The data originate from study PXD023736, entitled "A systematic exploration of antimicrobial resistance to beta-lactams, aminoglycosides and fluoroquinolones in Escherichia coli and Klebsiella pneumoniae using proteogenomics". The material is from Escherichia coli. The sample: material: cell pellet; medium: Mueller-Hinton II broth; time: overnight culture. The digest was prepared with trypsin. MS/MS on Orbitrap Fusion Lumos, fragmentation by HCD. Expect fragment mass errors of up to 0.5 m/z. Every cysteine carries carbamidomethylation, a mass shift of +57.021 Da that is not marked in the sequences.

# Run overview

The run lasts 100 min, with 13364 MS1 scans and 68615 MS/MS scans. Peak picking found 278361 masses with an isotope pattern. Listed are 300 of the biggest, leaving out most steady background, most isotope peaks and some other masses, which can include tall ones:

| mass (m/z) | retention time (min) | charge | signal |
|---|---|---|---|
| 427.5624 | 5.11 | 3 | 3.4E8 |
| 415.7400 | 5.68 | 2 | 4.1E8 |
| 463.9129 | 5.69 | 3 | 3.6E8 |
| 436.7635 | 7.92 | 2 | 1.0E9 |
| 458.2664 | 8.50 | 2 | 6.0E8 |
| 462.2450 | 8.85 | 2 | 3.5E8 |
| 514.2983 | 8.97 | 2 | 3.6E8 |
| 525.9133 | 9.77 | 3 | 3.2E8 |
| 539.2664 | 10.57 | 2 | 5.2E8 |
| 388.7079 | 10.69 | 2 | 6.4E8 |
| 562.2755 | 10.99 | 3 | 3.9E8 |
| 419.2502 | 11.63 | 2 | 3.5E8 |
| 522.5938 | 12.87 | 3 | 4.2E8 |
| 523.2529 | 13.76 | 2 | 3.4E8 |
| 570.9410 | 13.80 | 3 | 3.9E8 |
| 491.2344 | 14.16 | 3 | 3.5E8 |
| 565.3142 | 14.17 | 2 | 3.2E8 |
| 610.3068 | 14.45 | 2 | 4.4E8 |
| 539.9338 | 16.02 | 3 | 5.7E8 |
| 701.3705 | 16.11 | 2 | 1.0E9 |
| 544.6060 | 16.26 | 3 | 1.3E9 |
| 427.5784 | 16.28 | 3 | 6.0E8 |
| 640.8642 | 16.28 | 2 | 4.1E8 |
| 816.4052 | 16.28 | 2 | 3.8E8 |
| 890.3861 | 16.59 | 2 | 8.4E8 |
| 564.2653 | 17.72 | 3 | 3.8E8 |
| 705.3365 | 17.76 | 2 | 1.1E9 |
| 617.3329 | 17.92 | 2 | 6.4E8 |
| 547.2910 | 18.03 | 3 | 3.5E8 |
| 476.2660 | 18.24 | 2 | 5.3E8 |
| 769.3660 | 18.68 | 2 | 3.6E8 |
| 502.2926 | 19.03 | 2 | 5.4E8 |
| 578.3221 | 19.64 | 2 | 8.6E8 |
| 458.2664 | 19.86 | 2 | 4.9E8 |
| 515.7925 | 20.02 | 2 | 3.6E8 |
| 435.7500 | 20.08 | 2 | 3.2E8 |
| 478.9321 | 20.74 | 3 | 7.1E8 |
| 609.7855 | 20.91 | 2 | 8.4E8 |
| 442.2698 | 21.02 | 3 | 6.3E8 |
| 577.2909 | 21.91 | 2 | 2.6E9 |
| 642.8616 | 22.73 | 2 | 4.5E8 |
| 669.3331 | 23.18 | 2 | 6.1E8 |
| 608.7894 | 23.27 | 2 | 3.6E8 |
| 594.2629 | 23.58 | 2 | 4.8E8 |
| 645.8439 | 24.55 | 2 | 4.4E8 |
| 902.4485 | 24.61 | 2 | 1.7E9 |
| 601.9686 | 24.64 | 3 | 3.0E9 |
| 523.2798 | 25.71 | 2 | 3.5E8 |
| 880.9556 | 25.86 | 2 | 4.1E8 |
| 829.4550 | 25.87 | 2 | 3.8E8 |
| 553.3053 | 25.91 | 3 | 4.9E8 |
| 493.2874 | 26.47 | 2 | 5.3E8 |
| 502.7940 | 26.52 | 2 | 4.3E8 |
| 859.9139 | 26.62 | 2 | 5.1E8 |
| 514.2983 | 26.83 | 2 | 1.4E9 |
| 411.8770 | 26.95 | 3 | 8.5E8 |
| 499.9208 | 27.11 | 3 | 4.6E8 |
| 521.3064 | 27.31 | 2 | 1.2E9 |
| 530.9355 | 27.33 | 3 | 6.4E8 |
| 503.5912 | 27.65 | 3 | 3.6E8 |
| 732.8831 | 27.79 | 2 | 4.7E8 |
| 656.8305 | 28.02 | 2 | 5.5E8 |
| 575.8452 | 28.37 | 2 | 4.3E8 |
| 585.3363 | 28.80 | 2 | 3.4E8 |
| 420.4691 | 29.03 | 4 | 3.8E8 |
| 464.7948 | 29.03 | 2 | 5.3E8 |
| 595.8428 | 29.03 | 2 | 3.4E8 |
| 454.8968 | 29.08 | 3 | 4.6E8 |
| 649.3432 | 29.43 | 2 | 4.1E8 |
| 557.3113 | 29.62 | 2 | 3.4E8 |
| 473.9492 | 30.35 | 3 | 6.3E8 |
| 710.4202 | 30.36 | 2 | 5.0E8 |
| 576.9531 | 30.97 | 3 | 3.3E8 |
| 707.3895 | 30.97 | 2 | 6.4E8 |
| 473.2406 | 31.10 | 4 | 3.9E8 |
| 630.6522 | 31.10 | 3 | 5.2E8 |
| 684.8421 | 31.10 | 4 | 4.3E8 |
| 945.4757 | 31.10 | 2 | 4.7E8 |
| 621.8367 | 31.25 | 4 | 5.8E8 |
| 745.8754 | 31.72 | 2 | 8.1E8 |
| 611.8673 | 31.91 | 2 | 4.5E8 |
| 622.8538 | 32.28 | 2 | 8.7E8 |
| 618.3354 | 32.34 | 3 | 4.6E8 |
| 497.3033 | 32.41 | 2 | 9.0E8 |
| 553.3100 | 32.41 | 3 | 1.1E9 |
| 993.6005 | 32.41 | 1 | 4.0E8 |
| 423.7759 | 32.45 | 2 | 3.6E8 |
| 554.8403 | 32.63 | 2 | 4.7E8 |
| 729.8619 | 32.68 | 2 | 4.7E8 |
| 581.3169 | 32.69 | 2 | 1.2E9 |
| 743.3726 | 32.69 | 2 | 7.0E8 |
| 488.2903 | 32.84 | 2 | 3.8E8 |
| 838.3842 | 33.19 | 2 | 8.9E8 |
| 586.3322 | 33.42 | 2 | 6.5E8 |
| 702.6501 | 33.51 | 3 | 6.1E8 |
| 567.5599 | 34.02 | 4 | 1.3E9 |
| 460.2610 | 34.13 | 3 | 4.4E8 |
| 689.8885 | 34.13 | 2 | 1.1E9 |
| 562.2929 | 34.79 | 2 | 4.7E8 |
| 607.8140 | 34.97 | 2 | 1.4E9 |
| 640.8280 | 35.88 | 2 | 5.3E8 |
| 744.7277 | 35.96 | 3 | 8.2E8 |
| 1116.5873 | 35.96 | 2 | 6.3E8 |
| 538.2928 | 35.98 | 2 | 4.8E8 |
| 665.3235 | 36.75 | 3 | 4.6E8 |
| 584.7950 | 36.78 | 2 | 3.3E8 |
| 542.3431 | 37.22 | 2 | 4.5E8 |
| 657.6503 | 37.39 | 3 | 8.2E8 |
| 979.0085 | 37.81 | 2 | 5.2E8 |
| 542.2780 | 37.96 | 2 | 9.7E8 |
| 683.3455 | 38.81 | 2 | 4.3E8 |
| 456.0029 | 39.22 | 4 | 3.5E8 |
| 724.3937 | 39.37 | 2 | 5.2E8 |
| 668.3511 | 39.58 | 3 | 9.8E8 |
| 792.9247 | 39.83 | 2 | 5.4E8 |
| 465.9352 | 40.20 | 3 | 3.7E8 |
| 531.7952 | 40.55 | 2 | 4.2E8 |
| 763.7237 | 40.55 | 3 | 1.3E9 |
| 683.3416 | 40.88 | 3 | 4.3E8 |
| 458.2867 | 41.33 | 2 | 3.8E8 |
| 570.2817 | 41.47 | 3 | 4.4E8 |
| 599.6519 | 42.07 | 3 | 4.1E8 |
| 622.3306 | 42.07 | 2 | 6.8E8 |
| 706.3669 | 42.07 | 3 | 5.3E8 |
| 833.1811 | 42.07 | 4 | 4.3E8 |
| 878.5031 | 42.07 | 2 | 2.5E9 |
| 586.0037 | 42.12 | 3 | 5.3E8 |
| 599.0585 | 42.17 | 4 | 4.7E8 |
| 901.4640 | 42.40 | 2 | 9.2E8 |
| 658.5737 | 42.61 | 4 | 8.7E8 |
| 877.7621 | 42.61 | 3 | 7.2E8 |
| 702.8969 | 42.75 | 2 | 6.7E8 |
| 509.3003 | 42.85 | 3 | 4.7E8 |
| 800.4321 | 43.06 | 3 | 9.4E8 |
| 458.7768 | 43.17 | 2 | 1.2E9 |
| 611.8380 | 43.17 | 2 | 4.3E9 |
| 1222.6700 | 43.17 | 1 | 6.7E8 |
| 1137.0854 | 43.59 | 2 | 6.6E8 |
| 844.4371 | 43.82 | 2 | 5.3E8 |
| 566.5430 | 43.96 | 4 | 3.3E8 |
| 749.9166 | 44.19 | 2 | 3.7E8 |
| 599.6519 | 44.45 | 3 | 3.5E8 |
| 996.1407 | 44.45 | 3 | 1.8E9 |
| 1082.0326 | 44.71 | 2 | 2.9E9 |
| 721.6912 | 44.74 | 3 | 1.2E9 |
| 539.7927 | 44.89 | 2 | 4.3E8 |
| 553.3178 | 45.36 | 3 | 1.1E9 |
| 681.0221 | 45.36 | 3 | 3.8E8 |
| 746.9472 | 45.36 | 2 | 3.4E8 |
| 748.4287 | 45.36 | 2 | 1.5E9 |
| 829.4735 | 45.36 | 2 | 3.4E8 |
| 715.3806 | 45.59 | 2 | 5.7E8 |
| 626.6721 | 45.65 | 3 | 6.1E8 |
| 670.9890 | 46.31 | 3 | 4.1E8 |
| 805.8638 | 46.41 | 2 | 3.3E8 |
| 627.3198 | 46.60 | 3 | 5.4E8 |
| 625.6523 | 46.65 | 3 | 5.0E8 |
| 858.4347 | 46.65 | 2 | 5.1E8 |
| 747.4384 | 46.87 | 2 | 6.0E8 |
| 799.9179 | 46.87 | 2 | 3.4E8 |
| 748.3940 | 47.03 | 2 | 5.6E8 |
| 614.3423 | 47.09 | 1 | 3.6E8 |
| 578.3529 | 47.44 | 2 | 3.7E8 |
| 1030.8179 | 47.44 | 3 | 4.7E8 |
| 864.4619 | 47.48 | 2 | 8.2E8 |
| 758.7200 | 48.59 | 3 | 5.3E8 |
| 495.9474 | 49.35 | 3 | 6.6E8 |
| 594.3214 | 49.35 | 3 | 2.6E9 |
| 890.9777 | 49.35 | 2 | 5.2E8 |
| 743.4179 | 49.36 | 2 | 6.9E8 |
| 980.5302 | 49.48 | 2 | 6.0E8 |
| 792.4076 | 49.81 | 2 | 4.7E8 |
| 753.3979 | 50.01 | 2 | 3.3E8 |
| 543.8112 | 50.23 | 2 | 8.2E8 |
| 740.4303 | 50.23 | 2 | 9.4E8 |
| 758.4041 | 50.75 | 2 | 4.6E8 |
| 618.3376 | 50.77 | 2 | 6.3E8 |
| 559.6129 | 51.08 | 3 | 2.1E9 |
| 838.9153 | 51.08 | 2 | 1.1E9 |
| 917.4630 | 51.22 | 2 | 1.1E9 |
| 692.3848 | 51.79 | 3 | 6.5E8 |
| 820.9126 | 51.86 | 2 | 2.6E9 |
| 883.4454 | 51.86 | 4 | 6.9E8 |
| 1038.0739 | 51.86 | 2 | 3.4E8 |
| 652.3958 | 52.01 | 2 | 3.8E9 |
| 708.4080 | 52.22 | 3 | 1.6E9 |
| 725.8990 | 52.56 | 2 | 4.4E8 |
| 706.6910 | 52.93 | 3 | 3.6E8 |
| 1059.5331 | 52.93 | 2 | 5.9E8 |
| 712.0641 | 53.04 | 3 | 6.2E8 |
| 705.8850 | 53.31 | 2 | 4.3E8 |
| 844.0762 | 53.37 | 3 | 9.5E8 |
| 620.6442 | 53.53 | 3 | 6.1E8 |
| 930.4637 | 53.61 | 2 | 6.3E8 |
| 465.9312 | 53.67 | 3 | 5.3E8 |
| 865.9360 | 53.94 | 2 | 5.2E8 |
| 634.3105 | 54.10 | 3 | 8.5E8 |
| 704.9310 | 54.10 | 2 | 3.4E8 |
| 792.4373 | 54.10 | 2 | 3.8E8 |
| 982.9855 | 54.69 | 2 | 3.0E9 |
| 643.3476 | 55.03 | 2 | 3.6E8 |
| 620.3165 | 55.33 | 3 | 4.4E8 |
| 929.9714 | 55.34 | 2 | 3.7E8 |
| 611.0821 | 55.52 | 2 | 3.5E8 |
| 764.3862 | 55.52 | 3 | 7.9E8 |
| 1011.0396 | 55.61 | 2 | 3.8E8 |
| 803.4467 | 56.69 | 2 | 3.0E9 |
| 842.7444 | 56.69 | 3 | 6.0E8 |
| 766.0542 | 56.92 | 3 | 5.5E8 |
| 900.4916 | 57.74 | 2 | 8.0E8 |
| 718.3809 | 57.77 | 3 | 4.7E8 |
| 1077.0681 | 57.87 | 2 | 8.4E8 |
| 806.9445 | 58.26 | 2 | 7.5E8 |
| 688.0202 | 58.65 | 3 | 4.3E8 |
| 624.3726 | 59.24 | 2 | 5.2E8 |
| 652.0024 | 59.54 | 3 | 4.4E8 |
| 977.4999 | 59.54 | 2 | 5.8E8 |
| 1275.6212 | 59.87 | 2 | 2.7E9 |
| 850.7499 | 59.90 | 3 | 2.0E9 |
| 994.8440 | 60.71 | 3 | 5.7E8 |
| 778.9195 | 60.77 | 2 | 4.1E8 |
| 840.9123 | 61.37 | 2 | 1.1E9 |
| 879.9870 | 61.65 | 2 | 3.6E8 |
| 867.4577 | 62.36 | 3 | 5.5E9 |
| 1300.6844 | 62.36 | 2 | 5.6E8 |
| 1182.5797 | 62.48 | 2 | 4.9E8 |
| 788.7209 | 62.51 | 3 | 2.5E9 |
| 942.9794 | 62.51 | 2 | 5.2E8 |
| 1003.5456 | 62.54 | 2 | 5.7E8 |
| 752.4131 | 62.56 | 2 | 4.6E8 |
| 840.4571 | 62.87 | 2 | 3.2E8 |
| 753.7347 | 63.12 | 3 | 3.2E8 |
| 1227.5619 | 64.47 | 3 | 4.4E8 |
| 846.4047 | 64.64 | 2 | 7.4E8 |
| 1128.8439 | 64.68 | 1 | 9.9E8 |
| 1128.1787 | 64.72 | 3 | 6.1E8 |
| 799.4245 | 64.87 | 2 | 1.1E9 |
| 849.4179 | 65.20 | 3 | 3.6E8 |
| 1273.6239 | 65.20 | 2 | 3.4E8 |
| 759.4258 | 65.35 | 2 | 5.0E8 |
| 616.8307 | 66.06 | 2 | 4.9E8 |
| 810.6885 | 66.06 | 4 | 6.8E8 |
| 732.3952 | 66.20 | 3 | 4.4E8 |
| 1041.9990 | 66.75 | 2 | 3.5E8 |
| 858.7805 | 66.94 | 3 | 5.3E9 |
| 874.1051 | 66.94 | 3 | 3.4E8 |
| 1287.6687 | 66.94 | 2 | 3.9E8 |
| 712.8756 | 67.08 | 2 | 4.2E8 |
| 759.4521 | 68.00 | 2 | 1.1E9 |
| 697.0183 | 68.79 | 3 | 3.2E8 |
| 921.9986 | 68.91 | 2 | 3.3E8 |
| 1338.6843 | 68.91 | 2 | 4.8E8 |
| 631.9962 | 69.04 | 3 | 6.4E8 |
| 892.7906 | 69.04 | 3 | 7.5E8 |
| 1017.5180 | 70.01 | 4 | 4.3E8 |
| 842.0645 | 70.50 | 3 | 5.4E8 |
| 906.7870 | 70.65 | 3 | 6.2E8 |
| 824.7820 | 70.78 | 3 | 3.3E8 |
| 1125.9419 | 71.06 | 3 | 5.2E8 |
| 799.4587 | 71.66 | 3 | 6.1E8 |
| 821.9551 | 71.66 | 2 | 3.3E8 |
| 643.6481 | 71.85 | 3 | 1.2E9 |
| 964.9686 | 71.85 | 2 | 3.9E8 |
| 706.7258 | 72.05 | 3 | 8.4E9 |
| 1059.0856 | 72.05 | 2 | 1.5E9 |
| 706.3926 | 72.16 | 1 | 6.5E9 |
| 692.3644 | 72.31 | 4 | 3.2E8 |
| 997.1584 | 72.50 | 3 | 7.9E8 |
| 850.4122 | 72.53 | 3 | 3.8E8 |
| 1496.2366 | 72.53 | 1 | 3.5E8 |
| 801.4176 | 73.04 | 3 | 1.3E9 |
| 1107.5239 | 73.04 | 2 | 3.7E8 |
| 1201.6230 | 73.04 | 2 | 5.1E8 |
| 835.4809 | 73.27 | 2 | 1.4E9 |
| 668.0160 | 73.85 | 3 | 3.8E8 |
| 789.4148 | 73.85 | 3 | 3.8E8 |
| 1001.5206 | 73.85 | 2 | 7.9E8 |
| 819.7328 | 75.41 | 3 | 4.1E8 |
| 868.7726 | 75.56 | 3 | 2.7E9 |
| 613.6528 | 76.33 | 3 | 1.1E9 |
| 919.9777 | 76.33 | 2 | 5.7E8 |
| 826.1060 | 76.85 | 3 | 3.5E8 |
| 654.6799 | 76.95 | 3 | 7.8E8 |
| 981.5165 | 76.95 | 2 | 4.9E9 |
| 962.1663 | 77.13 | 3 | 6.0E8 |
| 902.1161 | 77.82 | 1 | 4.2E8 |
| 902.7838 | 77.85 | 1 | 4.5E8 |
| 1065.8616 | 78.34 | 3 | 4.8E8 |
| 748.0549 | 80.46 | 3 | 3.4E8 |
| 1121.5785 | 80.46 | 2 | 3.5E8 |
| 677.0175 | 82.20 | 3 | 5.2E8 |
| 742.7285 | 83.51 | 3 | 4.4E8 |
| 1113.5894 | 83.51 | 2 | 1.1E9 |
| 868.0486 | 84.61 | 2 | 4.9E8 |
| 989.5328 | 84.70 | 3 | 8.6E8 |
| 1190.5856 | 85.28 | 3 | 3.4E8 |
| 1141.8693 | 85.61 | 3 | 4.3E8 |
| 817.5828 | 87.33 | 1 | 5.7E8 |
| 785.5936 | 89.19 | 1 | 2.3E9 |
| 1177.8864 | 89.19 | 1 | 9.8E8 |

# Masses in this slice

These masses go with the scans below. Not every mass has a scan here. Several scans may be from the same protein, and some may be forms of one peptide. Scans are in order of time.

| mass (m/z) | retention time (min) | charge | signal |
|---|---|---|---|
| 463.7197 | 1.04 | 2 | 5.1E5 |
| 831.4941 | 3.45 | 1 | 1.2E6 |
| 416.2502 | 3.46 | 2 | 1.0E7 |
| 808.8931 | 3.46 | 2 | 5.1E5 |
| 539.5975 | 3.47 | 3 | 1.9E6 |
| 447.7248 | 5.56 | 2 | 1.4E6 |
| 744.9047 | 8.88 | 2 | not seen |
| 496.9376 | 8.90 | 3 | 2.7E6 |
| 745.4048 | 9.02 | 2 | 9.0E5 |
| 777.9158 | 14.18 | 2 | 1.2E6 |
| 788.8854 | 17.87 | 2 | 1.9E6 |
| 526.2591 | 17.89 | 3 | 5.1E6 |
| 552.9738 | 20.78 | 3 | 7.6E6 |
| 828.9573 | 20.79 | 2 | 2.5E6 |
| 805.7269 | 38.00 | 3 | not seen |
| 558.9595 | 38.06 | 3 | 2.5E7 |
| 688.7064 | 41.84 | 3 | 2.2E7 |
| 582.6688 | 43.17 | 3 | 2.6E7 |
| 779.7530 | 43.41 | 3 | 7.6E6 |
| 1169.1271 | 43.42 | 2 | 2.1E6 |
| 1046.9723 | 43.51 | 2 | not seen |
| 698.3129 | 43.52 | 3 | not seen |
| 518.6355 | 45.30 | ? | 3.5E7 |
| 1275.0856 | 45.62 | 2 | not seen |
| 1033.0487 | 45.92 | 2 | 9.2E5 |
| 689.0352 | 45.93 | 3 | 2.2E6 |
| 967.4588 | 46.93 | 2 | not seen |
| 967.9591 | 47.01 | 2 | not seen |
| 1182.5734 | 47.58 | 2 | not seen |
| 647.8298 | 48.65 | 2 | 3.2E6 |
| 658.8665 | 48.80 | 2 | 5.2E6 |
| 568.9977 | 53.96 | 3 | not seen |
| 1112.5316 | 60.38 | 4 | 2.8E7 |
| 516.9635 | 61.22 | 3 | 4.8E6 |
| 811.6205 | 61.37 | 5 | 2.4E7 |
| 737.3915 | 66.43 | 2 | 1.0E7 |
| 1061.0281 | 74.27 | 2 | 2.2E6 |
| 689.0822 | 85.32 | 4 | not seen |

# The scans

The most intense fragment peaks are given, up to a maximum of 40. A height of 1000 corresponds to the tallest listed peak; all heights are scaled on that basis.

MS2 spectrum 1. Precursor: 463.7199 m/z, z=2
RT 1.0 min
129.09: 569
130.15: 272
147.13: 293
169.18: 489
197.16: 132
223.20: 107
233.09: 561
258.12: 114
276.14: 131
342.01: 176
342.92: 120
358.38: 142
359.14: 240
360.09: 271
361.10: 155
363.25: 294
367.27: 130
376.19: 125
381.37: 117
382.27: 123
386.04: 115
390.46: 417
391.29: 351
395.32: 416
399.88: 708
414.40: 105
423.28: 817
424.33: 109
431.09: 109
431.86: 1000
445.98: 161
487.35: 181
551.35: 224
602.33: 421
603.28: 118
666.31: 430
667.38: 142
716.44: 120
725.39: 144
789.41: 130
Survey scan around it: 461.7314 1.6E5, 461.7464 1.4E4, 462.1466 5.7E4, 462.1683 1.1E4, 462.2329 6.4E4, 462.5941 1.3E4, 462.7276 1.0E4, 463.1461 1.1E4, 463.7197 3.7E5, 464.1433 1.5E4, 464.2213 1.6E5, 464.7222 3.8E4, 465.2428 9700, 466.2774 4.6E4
Putative IDs:
1. M[+15.9949]LDKM[+15.9949]EK 0.99
Peak identities:
129.09 y1-H2O
147.13 y1
233.09 a2
258.12 y2-H2O
276.14 y2
376.19 b3
390.46 y6++
423.28 y3
424.33 y3 isotope
487.35 b4-NH3
551.35 y4
666.31 y5
667.38 y5 isotope

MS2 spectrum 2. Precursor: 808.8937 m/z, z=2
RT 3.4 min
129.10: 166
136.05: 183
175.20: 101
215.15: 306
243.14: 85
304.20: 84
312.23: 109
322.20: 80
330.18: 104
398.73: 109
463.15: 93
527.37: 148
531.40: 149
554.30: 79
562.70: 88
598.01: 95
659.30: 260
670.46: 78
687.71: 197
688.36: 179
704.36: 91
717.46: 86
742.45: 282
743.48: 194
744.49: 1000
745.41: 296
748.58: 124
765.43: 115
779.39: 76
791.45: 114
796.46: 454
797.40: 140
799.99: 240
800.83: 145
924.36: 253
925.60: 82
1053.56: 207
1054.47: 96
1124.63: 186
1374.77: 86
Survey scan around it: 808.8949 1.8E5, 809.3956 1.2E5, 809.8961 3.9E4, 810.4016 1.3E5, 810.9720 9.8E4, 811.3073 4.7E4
Putative IDs:
1. EISYAEKHQNQNR 0.99
Peak identities:
136.05 immonium Y
175.20 y1
215.15 a2
243.14 b2
312.23 b3-H2O
330.18 b3
398.73 y6++
527.37 y8++
531.40 y4
659.30 y5
744.49 y12++
779.39 y6-NH3
796.46 y6
797.40 y6 isotope
799.99 precursor-H2O++
1053.56 y8
1054.47 y8 isotope
1124.63 y9
1374.77 y11

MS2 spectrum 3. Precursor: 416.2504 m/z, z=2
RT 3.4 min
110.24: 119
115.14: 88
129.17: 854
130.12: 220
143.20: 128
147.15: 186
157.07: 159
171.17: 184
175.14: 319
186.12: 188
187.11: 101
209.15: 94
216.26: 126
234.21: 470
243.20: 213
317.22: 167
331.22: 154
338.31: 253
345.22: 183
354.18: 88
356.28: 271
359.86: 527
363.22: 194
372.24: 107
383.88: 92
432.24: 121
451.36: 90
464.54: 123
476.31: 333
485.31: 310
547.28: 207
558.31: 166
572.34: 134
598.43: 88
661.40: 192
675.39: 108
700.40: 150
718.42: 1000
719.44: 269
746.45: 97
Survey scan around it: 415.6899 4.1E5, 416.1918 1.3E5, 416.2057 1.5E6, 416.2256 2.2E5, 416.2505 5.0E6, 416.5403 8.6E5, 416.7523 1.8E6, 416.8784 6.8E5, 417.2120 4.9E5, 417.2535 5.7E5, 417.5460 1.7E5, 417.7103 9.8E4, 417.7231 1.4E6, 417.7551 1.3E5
Putative IDs:
1. LGGKLESK 0.99
Peak identities:
129.17 y1-H2O
143.20 a2
147.15 y1
171.17 b2
234.21 y2
331.22 y6++
338.31 b4-H2O
345.22 y3-H2O
356.28 b4
359.86 y7++
363.22 y3
451.36 b5-H2O
476.31 y4
598.43 b6
661.40 y6
700.40 y7-H2O
718.42 y7
719.44 y7 isotope

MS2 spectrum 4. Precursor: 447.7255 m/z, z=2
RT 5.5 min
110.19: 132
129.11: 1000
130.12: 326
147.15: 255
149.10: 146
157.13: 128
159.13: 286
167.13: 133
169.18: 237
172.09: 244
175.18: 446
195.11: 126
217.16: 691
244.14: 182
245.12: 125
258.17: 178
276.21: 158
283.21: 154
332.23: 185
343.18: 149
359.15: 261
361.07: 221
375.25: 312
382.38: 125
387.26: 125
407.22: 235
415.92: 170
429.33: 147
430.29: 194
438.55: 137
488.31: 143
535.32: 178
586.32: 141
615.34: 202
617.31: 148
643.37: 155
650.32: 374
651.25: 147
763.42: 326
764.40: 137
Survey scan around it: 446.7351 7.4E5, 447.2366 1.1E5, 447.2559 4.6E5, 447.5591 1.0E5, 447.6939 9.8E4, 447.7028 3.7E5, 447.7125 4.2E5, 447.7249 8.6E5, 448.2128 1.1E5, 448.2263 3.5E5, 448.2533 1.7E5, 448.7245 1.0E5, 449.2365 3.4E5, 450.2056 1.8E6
Putative IDs:
1. MLDKMEK 0.99
Peak identities:
129.11 y1-H2O
147.15 y1
217.16 a2
245.12 b2
258.17 y2-H2O
276.21 y2
332.23 a3
382.38 y6++
407.22 y3
488.31 b4
535.32 y4
650.32 y5
651.25 y5 isotope
763.42 y6
764.40 y6 isotope

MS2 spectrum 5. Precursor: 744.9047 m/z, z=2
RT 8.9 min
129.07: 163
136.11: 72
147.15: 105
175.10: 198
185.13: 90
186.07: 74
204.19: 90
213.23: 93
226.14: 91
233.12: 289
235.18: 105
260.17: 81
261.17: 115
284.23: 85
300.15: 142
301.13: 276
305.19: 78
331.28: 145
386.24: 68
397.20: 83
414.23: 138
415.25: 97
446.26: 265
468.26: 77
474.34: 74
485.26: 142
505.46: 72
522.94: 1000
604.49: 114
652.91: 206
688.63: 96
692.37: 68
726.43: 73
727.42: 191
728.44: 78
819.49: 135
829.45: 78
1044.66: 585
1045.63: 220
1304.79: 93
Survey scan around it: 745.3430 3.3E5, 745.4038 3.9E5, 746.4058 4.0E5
Putative IDs:
1. IAPYPQAEKGMKR 0.99
Peak identities:
136.11 immonium Y
175.10 y1
185.13 b2
522.94 y9++
604.49 y10++
652.91 y11++
688.63 y12++
819.49 y7
1044.66 y9
1045.63 y9 isotope
1304.79 y11

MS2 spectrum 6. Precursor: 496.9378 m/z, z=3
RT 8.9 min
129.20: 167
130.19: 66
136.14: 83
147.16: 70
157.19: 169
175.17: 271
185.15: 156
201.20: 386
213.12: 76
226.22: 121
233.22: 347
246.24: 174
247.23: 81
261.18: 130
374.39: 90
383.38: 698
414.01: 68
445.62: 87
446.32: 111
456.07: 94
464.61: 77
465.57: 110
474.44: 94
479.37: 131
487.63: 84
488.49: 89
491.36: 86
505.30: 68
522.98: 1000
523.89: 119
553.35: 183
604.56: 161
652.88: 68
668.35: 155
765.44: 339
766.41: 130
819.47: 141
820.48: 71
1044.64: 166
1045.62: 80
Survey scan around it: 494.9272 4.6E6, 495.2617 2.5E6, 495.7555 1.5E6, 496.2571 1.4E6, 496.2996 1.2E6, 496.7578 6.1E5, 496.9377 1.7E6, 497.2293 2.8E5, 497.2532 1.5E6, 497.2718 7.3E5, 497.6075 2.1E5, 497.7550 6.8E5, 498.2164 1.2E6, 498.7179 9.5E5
Same neutral mass as scan 5, in a different charge state and at about the same time. The peaks in common include scan 5's b2, y1, y7, y9, y9++, y10++ and y11++.
Putative IDs:
1. IAPYPQAEKGMKR 0.99
Peak identities:
136.14 immonium Y
157.19 a2 or y1-H2O
175.17 y1
185.15 b2
246.24 y4++
474.44 y8++
522.98 y9++
604.56 y10++
652.88 y11++
819.47 y7
820.48 y7 isotope
1044.64 y9
1045.62 y9 isotope

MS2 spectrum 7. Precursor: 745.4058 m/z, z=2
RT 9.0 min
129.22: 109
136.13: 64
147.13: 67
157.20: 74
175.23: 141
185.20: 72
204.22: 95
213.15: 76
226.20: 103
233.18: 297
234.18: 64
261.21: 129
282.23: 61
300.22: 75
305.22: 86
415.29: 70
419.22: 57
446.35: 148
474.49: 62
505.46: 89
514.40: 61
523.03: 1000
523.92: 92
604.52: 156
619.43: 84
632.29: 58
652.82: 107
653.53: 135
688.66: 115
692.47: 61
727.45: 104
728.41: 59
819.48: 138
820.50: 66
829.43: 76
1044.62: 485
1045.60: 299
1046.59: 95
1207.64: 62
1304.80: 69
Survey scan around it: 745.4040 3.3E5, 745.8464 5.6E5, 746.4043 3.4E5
Putative IDs:
1. IAPYPQAEKGMKR at M+1 0.99
Peak identities:
136.13 immonium Y
175.23 y1
185.20 b2
282.23 b3
514.40 a5
523.03 y9++
604.52 y10++
619.43 y5
652.82 y11++
688.66 y12++
819.48 y7
820.50 y7 isotope
1044.62 y9
1045.60 y9 isotope
1207.64 y10
1304.80 y11

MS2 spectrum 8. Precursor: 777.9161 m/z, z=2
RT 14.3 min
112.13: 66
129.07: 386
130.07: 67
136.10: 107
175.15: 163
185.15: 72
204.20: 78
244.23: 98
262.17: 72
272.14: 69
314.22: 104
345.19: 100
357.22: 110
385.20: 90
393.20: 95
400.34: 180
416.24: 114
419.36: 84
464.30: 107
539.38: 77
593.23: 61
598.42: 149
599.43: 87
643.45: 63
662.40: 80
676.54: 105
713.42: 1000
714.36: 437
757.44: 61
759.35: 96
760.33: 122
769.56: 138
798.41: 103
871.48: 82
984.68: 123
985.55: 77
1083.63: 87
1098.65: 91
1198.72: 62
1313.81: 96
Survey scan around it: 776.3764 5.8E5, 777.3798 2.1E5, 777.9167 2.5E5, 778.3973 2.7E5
Putative IDs:
1. KLDDVLNNRAPDGK 0.99
Peak identities:
129.07 y1-H2O
204.20 y2
357.22 b3
416.24 y4
643.45 y6
676.54 b12++
713.42 y13++
757.44 y7
798.41 b7
871.48 y8
984.68 y9
985.55 y9 isotope
1083.63 y10
1198.72 y11
1313.81 y12

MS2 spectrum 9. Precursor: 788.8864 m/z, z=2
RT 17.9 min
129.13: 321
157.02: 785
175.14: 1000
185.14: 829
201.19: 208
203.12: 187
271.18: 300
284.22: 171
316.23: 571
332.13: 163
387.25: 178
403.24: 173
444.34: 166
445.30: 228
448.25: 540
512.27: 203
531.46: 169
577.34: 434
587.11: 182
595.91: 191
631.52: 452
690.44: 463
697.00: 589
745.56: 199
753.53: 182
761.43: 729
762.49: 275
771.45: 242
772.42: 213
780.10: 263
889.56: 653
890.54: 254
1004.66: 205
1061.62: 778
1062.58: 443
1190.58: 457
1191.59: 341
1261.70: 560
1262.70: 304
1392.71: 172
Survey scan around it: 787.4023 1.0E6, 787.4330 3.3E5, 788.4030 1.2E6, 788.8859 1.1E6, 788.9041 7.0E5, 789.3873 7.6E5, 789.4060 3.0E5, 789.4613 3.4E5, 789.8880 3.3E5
Putative IDs:
1. ALMAEGDKAIEGTDR 0.99
Peak identities:
175.14 y1
185.14 b2
316.23 b3
387.25 b4
444.34 b9++
445.30 y8++
448.25 y4
531.46 y10++
577.34 y5
595.91 y11++
631.52 y12++
690.44 y6
697.00 y13++
753.53 y14++
761.43 y7
762.49 y7 isotope
780.10 precursor-H2O++
889.56 y8
890.54 y8 isotope
1004.66 y9
1061.62 y10
1062.58 y10 isotope
1190.58 y11
1191.59 y11 isotope
1261.70 y12
1262.70 y12 isotope
1392.71 y13

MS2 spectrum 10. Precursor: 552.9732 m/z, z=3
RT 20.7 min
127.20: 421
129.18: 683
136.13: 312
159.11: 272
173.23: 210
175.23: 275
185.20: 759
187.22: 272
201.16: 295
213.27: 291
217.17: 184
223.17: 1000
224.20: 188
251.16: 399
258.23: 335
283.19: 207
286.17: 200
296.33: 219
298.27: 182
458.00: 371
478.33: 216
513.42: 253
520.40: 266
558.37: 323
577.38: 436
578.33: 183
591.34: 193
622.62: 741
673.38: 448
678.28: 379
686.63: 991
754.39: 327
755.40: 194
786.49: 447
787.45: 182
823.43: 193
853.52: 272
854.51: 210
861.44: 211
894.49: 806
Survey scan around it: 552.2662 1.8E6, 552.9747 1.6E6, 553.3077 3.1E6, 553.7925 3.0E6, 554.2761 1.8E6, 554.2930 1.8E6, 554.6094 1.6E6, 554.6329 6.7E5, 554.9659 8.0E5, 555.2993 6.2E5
Putative IDs:
1. VWKAEEKIDNAVVR 0.99
Peak identities:
159.11 immonium W
175.23 y1
187.22 y3++
258.23 a2
286.17 b2
458.00 y8++
513.42 y9-H2O++
558.37 y5
622.62 y11++
673.38 y6
686.63 y12++
786.49 y7
787.45 y7 isotope
853.52 b7-H2O

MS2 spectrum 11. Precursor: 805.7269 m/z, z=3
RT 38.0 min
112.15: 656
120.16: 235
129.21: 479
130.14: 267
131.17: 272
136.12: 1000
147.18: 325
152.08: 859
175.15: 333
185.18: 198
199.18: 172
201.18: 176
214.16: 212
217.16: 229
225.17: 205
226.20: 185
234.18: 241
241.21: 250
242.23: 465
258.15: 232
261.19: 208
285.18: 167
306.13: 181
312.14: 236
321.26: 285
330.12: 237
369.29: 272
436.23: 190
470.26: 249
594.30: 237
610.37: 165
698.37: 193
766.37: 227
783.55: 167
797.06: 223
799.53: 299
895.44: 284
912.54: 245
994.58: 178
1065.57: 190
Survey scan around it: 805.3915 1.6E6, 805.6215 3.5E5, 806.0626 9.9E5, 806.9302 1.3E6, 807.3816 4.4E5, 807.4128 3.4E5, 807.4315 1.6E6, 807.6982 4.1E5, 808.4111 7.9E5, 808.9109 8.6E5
Putative IDs:
1. LQQAGIDVSHGLMM[+15.9949]SEAEQLNK 0.80
2. LQQAGIDVSHGLM[+15.9949]MSEAEQLNK 0.10
These differ only in where the modification sits.
Peak identities (first sequence):
129.21 y1-H2O
131.17 y2++
147.18 y1
214.16 a2
225.17 b2-NH3
242.23 b2
261.19 y2
470.26 a5
594.30 b6-NH3
610.37 b12++
698.37 a7
895.44 b9-NH3
912.54 b9
1065.57 y9

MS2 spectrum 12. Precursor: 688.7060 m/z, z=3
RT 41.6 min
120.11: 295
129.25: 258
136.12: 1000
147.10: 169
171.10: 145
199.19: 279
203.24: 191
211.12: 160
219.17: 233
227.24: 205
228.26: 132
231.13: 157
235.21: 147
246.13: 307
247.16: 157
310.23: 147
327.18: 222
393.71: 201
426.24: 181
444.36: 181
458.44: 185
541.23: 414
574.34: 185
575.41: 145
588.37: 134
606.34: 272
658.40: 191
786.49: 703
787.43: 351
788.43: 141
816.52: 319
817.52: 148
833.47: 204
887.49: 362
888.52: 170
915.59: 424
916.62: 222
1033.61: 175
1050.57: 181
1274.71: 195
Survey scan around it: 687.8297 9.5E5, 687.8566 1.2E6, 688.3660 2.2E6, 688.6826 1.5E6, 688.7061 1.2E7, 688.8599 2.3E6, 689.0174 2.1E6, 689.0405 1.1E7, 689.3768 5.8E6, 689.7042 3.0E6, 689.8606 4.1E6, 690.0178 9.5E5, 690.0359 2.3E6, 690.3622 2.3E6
Putative IDs:
1. YNSKLPIVVYTPDNVDVK 0.99
Peak identities:
136.12 immonium Y
147.10 y1
246.13 y2
393.71 y7++
444.36 y8++
458.44 b8++
574.34 y5
588.37 b5-H2O
606.34 b5
786.49 y7
787.43 y7 isotope
816.52 b7
817.52 b7 isotope
887.49 y8
888.52 y8 isotope
915.59 b8
916.62 b8 isotope
1050.57 y9

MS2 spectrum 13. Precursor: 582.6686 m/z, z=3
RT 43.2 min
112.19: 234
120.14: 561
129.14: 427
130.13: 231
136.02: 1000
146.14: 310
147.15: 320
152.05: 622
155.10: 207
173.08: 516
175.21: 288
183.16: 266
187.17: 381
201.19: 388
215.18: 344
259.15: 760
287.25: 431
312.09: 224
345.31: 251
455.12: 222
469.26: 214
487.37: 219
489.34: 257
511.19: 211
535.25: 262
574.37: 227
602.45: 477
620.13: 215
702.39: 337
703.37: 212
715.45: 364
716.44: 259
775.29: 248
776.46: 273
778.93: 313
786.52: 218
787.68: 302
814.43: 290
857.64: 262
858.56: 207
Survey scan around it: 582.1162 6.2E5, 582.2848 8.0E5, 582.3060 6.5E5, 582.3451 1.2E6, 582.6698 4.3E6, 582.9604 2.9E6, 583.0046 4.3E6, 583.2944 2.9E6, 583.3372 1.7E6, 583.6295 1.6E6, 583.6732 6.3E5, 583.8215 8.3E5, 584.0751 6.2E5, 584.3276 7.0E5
Putative IDs:
1. YGDKAQLLAAIDALKR 0.99
Peak identities:
136.02 immonium Y
175.21 y1
487.37 y4
535.25 b5
602.45 y5
715.45 y6
776.46 b7
786.52 y7
857.64 y8

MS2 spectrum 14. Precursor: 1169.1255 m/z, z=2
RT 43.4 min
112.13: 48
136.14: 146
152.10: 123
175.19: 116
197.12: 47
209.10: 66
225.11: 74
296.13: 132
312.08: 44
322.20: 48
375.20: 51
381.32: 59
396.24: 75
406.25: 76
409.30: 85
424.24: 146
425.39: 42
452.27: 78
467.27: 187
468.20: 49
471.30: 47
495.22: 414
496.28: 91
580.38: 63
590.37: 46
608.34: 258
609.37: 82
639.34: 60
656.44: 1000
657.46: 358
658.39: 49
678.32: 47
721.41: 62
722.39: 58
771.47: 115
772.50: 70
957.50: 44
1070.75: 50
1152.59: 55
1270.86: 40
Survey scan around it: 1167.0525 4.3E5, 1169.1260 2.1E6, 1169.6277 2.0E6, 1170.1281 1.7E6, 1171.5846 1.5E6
Putative IDs:
1. AQSHAILTSSATVLADDPALTVR 0.99
Peak identities:
175.19 y1
375.20 y3
396.24 a4
406.25 b4-H2O
424.24 b4
425.39 b4 isotope
467.27 a5
471.30 y4-NH3
495.22 b5
496.28 b5 isotope
580.38 a6
590.37 b6-H2O
608.34 b6
609.37 b6 isotope
639.34 y6-NH3
656.44 y6
657.46 y6 isotope
721.41 b7
771.47 y7
772.50 y7 isotope
957.50 y9
1070.75 y10
1152.59 y11-NH3
1270.86 y12

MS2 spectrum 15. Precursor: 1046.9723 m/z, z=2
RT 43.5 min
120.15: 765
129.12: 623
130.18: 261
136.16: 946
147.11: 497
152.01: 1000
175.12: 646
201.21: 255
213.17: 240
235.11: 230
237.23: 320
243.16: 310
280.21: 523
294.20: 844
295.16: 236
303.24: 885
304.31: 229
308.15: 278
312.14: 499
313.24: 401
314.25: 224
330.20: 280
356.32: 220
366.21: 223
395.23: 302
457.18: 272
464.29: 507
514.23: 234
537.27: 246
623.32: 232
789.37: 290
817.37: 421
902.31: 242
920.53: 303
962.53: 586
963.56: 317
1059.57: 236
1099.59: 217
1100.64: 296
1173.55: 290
Putative IDs:
1. CFSGIDHIENPDEDGIFK 0.90
Peak identities:
120.15 immonium F
129.12 y1-H2O
147.11 y1
280.21 a2
294.20 y2
308.15 b2
395.23 b3
464.29 y4
537.27 a5
789.37 a7
817.37 b7
920.53 y8
1059.57 b9
1173.55 b10

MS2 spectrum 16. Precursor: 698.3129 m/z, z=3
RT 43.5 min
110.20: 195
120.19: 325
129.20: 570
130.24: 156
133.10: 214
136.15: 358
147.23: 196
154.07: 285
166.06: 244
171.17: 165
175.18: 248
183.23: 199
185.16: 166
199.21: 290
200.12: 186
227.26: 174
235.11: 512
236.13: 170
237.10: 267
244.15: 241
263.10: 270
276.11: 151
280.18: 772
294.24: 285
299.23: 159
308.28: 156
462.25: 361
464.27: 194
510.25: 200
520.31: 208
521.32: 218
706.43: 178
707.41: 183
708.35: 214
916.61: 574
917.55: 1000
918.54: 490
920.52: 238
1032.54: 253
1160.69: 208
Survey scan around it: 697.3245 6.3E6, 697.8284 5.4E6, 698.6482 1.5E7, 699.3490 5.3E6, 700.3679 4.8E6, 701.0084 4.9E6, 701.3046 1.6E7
Same neutral mass as scan 15, at another charge and at about the same time. The peaks in common include scan 15's b2, y1, y2, y4 and y8.
Putative IDs:
1. CFSGIDHIENPDEDGIFK 0.90
Peak identities:
110.20 immonium H
120.19 immonium F
129.20 y1-H2O
133.10 a1
147.23 y1
276.11 y2-H2O
280.18 a2
294.24 y2
308.28 b2
464.27 y4
521.32 b9-H2O++
707.41 y12++
708.35 y6
920.52 y8

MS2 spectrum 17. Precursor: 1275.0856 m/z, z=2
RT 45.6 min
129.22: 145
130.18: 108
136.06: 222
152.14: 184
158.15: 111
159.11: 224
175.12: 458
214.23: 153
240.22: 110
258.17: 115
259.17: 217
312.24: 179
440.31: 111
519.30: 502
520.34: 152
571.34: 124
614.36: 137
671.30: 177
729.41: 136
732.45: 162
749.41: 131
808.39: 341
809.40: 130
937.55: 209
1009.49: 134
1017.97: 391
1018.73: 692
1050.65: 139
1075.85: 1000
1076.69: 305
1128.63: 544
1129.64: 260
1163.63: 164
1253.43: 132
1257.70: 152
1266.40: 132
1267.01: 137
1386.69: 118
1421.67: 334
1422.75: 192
Putative IDs:
1. VNADDRTQIDEEIIECEGWTR 0.99
Peak identities:
158.15 y1-NH3
159.11 immonium W
175.12 y1
214.23 b2
258.17 y2-H2O
259.17 y2-NH3
519.30 y4
520.34 y4 isotope
671.30 b6
808.39 y6
809.40 y6 isotope
937.55 y7
1017.97 y16++
1050.65 y8
1075.85 y17++
1128.63 b10
1129.64 b10 isotope
1163.63 y9
1257.70 b11
1266.40 precursor-H2O++
1386.69 b12
1421.67 y11
1422.75 y11 isotope

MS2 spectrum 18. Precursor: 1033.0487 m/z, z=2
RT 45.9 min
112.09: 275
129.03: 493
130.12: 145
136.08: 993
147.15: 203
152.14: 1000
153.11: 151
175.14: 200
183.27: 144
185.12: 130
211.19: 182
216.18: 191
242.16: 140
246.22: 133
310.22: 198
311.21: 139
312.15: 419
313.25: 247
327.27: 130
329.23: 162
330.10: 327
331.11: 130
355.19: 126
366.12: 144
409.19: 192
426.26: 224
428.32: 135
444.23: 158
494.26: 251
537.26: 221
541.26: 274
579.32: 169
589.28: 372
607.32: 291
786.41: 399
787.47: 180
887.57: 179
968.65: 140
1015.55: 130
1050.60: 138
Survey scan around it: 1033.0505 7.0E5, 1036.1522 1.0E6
Compared with scan 12, this peptide measures about 0.99 Da heavier. Recurring here: that scan's y1, y2, y7, y8 and y9.
Putative IDs:
1. YN[+0.9840]SKLPIVVYTPDNVDVK 0.85
Peak identities:
129.03 y1-H2O
147.15 y1
246.22 y2
366.12 b3
494.26 b4
579.32 a5
589.28 b5-H2O
607.32 b5
786.41 y7
787.47 y7 isotope
887.57 y8
1015.55 b9
1050.60 y9

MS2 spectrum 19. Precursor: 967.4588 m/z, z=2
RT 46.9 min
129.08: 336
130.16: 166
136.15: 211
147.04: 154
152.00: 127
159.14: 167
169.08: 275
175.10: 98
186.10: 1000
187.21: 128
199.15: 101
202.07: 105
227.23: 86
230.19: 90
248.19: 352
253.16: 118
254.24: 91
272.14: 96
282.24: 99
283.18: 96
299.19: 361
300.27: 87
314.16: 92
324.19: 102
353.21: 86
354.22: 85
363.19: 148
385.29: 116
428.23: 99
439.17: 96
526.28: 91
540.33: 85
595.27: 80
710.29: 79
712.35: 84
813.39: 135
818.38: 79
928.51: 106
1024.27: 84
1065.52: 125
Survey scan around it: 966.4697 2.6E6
Putative IDs:
1. GQLIDGVWHDTWYDTK 0.99
Peak identities:
129.08 y1-H2O
136.15 immonium Y
147.04 y1
159.14 immonium W
169.08 b2-NH3
186.10 b2
230.19 y2-H2O
248.19 y2
282.24 b3-NH3
299.19 b3
363.19 y3
526.28 y4
712.35 y5
813.39 y6
818.38 y13++
928.51 y7
1065.52 y8

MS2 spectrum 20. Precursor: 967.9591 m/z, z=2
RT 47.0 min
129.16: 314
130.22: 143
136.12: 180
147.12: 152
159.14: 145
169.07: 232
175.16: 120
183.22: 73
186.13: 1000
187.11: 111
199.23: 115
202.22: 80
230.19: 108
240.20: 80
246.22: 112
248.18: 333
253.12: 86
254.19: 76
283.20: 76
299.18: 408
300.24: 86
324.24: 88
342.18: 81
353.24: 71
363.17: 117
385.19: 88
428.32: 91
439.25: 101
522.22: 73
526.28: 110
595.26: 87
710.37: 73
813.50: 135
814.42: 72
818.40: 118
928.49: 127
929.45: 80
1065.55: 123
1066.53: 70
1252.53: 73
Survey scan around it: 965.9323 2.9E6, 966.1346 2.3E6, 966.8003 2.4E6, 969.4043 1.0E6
Putative IDs:
1. GQLIDGVWHDTWYDTK at M+1 0.99
Peak identities:
129.16 y1-H2O
136.12 immonium Y
147.12 y1
159.14 immonium W
169.07 b2-NH3
186.13 b2
230.19 y2-H2O
248.18 y2
299.18 b3
363.17 y3
526.28 y4
813.50 y6
814.42 y6 isotope
818.40 y13++
928.49 y7
929.45 y7 isotope
1065.55 y8
1066.53 y8 isotope

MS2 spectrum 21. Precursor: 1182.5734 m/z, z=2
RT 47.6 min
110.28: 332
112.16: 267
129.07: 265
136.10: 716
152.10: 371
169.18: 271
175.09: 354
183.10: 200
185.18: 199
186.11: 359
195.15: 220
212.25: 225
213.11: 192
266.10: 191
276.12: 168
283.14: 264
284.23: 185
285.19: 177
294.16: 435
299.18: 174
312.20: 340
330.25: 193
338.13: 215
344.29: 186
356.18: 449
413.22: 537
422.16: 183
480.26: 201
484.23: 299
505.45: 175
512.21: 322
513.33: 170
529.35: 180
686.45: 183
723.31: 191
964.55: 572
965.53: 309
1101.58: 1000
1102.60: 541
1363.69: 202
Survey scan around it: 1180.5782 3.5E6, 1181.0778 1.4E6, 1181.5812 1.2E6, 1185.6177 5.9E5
Putative IDs:
1. FAHGVQTLFFDHPNCIAFSR 0.90
Peak identities:
110.28 immonium H
175.09 y1
338.13 b3-H2O
356.18 b3
413.22 b4
480.26 y4
484.23 a5
512.21 b5
723.31 b7-H2O
964.55 y8
965.53 y8 isotope
1101.58 y9
1102.60 y9 isotope
1363.69 y11

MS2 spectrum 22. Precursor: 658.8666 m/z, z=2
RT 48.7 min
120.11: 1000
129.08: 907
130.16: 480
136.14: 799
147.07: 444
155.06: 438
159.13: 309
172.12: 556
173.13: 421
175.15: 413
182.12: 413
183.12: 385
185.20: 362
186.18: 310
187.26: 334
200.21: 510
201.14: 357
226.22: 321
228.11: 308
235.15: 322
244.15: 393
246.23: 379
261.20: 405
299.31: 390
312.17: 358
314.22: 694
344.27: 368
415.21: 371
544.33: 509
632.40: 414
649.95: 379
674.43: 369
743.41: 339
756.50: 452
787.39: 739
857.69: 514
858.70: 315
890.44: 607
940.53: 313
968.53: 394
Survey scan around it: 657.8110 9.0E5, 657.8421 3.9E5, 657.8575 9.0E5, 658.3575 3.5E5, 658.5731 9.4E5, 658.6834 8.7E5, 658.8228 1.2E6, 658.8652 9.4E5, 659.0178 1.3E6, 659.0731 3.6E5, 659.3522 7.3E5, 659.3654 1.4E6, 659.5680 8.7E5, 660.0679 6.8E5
Putative IDs:
1. QAMETVINALVK 0.99
Peak identities:
129.08 y1-H2O
147.07 y1
172.12 a2
182.12 b2-H2O
200.21 b2
246.23 y2
544.33 y5
649.95 precursor-H2O++
756.50 y7
857.69 y8
858.70 y8 isotope

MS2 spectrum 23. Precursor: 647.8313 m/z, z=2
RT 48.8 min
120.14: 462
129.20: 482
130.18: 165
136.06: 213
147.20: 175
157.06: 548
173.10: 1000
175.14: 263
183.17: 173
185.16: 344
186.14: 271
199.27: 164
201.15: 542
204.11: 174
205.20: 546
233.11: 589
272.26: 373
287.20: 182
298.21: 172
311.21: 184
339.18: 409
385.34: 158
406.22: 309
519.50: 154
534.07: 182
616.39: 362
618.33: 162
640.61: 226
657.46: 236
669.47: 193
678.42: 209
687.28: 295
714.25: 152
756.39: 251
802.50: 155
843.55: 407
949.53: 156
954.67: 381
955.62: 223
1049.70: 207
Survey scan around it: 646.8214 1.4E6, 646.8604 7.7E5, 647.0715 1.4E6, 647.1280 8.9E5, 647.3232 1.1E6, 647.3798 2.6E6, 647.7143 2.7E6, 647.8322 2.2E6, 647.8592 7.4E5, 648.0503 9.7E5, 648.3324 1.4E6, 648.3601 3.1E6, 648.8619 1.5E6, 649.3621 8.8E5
Putative IDs:
1. TMLFDAPLQMK 0.99
Peak identities:
120.14 immonium F
129.20 y1-H2O
147.20 y1
205.20 a2
233.11 b2
406.22 y3
519.50 y4
616.39 y5
687.28 y6
802.50 y7
949.53 y8

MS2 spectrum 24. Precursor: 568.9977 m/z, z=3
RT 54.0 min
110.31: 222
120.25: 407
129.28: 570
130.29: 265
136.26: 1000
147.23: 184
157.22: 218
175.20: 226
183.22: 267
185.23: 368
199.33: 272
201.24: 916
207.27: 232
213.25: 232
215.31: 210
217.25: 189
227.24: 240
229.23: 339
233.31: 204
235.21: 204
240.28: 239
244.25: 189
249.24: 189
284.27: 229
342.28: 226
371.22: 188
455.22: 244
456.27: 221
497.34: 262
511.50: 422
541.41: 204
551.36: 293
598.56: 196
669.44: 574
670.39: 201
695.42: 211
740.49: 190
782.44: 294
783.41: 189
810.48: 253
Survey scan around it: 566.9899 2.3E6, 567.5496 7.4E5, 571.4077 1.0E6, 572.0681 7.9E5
Putative IDs:
1. RNDIAVLLDVVVNHK 0.99
Peak identities:
129.28 a1 or y1-H2O
136.26 b2++
147.23 y1
249.24 y4++
284.27 y2
497.34 y4
669.44 b6
670.39 b6 isotope
695.42 y6
782.44 b7
783.41 b7 isotope
810.48 y7

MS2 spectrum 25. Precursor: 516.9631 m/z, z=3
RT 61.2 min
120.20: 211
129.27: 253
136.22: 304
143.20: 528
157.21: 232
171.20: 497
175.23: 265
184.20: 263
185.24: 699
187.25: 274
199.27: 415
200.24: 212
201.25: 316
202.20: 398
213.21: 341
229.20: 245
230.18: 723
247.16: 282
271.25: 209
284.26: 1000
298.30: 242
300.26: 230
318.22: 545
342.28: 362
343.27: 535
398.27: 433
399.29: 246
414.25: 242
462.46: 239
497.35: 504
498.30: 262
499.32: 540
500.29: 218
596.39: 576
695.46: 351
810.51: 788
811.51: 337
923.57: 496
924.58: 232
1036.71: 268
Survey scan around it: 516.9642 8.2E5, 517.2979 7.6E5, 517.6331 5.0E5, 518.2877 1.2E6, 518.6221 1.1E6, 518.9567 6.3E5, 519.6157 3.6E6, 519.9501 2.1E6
Relative to scan 24, this peptide measures about 156.10 Da lighter. The peaks in common include scan 24's y2, y4, y6 and y7.
Putative IDs:
1. NDIAVLLDVVVNHK 0.99
Peak identities:
202.20 a2
230.18 b2
271.25 y7+++
284.26 y2
343.27 b3
398.27 y3
414.25 b4
462.46 y8++
497.35 y4
596.39 y5
695.46 y6
810.51 y7
811.51 y7 isotope
923.57 y8
924.58 y8 isotope
1036.71 y9

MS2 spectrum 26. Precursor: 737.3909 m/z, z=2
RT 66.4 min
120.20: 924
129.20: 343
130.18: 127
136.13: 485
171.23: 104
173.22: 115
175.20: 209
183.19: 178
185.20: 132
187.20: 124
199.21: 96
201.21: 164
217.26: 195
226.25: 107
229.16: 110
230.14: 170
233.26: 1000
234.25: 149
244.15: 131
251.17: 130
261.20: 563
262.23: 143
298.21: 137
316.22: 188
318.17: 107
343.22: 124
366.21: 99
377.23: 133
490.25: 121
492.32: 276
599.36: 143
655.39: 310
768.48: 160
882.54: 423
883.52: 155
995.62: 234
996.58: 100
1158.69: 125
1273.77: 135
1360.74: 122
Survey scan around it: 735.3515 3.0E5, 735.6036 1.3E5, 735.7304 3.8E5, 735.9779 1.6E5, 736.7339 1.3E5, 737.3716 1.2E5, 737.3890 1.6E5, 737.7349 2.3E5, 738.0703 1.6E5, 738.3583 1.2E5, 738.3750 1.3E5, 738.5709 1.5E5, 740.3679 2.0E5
Putative IDs:
1. ISDYLNLYGFLR 0.99
Peak identities:
120.20 immonium F
136.13 immonium Y
173.22 a2
175.20 y1
183.19 b2-H2O
201.21 b2
298.21 b3-H2O
316.22 b3
492.32 y4
655.39 y5
768.48 y6
882.54 y7
883.52 y7 isotope
995.62 y8
996.58 y8 isotope
1158.69 y9
1273.77 y10
1360.74 y11

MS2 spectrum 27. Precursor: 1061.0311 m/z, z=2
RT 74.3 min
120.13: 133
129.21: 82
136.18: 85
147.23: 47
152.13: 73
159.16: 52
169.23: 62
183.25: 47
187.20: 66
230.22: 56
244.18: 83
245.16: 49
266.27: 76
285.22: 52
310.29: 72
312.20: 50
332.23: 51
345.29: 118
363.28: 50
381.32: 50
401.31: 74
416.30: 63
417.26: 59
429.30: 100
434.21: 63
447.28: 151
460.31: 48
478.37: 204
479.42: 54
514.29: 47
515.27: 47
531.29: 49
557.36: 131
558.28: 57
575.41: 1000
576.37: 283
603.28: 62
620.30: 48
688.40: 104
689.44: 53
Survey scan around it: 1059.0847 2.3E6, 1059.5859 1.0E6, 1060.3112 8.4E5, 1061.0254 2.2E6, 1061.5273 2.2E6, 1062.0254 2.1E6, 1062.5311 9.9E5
Putative IDs:
1. ADGFNDIGINMVWLPPAYK 0.99
Peak identities:
120.13 immonium F
129.21 y1-H2O
136.18 immonium Y
147.23 y1
169.23 b2-H2O
187.20 b2
244.18 b3
310.29 y2
381.32 y3
460.31 y4-H2O
478.37 y4
479.42 y4 isotope
557.36 y5-H2O
575.41 y5
576.37 y5 isotope
603.28 b6-NH3
620.30 b6
688.40 y6
689.44 y6 isotope

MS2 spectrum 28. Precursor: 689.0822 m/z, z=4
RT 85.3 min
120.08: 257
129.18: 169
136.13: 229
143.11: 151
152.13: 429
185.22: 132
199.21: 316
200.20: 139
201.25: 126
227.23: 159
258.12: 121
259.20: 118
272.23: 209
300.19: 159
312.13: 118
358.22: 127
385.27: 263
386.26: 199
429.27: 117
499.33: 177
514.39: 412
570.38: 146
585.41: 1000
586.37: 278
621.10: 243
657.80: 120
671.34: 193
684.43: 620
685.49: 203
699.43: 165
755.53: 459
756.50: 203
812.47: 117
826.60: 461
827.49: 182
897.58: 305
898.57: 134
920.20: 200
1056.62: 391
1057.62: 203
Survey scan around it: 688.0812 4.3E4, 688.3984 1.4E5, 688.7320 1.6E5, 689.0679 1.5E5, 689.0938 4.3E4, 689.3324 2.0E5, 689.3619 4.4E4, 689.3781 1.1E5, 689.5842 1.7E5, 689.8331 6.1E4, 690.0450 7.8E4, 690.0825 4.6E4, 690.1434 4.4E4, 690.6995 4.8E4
Putative IDs: no peptide assigned

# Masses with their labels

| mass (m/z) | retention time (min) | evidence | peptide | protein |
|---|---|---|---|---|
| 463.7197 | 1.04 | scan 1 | M[+15.9949]LDKM[+15.9949]EK | dctA |
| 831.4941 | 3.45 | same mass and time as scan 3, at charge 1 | LGGKLESK | eco |
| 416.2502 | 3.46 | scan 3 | LGGKLESK | eco |
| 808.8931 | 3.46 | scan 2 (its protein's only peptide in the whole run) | EISYAEKHQNQNR | yqjC (rests on one peptide) |
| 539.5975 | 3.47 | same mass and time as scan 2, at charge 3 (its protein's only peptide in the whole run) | EISYAEKHQNQNR | yqjC (rests on one peptide) |
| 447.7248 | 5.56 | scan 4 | MLDKMEK | dctA |
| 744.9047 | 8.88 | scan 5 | IAPYPQAEKGMKR | eco |
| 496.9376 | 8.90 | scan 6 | IAPYPQAEKGMKR | eco |
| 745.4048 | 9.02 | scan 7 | IAPYPQAEKGMKR at M+1 | eco |
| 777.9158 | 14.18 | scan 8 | KLDDVLNNRAPDGK | dctA |
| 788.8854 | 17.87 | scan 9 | ALMAEGDKAIEGTDR | acs |
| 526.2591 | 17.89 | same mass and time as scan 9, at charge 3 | ALMAEGDKAIEGTDR | acs |
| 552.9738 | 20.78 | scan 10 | VWKAEEKIDNAVVR | eco |
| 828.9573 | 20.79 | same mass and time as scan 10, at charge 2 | VWKAEEKIDNAVVR | eco |
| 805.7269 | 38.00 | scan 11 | LQQAGIDVSHGLMM[+15.9949]SEAEQLNK (site uncertain) | ribD |
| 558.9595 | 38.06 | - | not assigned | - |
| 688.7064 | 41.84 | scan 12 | YNSKLPIVVYTPDNVDVK | eco |
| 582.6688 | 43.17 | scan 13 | YGDKAQLLAAIDALKR | amyA |
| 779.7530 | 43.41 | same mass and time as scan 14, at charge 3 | AQSHAILTSSATVLADDPALTVR | ribD |
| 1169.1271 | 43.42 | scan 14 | AQSHAILTSSATVLADDPALTVR | ribD |
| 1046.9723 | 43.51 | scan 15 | CFSGIDHIENPDEDGIFK | amyA |
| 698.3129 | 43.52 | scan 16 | CFSGIDHIENPDEDGIFK | amyA |
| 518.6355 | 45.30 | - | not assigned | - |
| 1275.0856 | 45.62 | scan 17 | VNADDRTQIDEEIIECEGWTR | amyA |
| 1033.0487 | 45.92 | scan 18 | YN[+0.9840]SKLPIVVYTPDNVDVK | eco |
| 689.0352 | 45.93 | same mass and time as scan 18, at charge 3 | YN[+0.9840]SKLPIVVYTPDNVDVK | eco |
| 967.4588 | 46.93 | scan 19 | GQLIDGVWHDTWYDTK | yqjG |
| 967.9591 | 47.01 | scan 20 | GQLIDGVWHDTWYDTK at M+1 | yqjG |
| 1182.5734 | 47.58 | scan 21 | FAHGVQTLFFDHPNCIAFSR | amyA |
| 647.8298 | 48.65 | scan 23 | TMLFDAPLQMK | amyA |
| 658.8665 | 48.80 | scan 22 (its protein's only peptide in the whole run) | QAMETVINALVK | fumD (rests on one peptide) |
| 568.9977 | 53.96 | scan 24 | RNDIAVLLDVVVNHK | amyA |
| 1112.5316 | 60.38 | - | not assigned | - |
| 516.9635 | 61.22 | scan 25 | NDIAVLLDVVVNHK | amyA |
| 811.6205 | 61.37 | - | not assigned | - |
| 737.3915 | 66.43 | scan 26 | ISDYLNLYGFLR | yqjG |
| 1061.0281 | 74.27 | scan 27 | ADGFNDIGINMVWLPPAYK | amyA |
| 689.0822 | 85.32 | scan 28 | not assigned | - |

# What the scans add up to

- Scans 1, 4 and 8: 2 peptides of Aerobic C4-dicarboxylate transport protein (dctA, P0A830). These scans cover residues 276-282 and 409-422 of its 428 residues.
- Scans 3, 5, 6, 7, 10, 12 and 18: 4 peptides of Ecotin (eco, Q8XE46). These scans cover residues 30-42, 75-82, 129-146 and 149-162 of its 162 residues.
- Scans 11 and 14: 2 peptides of Riboflavin biosynthesis protein RibD (ribD, P25539). These scans cover residues 115-136 and 185-207 of its 367 residues.
- Scans 13, 15, 16, 17, 21, 23, 24, 25 and 27: 8 peptides of Cytoplasmic alpha-amylase (amyA, P26612). These scans cover residues 28-46, 77-106, 120-140, 159-176, 285-295 and 405-424 of its 495 residues.
- Scans 19, 20 and 26: 2 peptides of Glutathionyl-hydroquinone reductase YqjG (yqjG, P42620). These scans cover residues 2-17 and 264-275 of its 328 residues.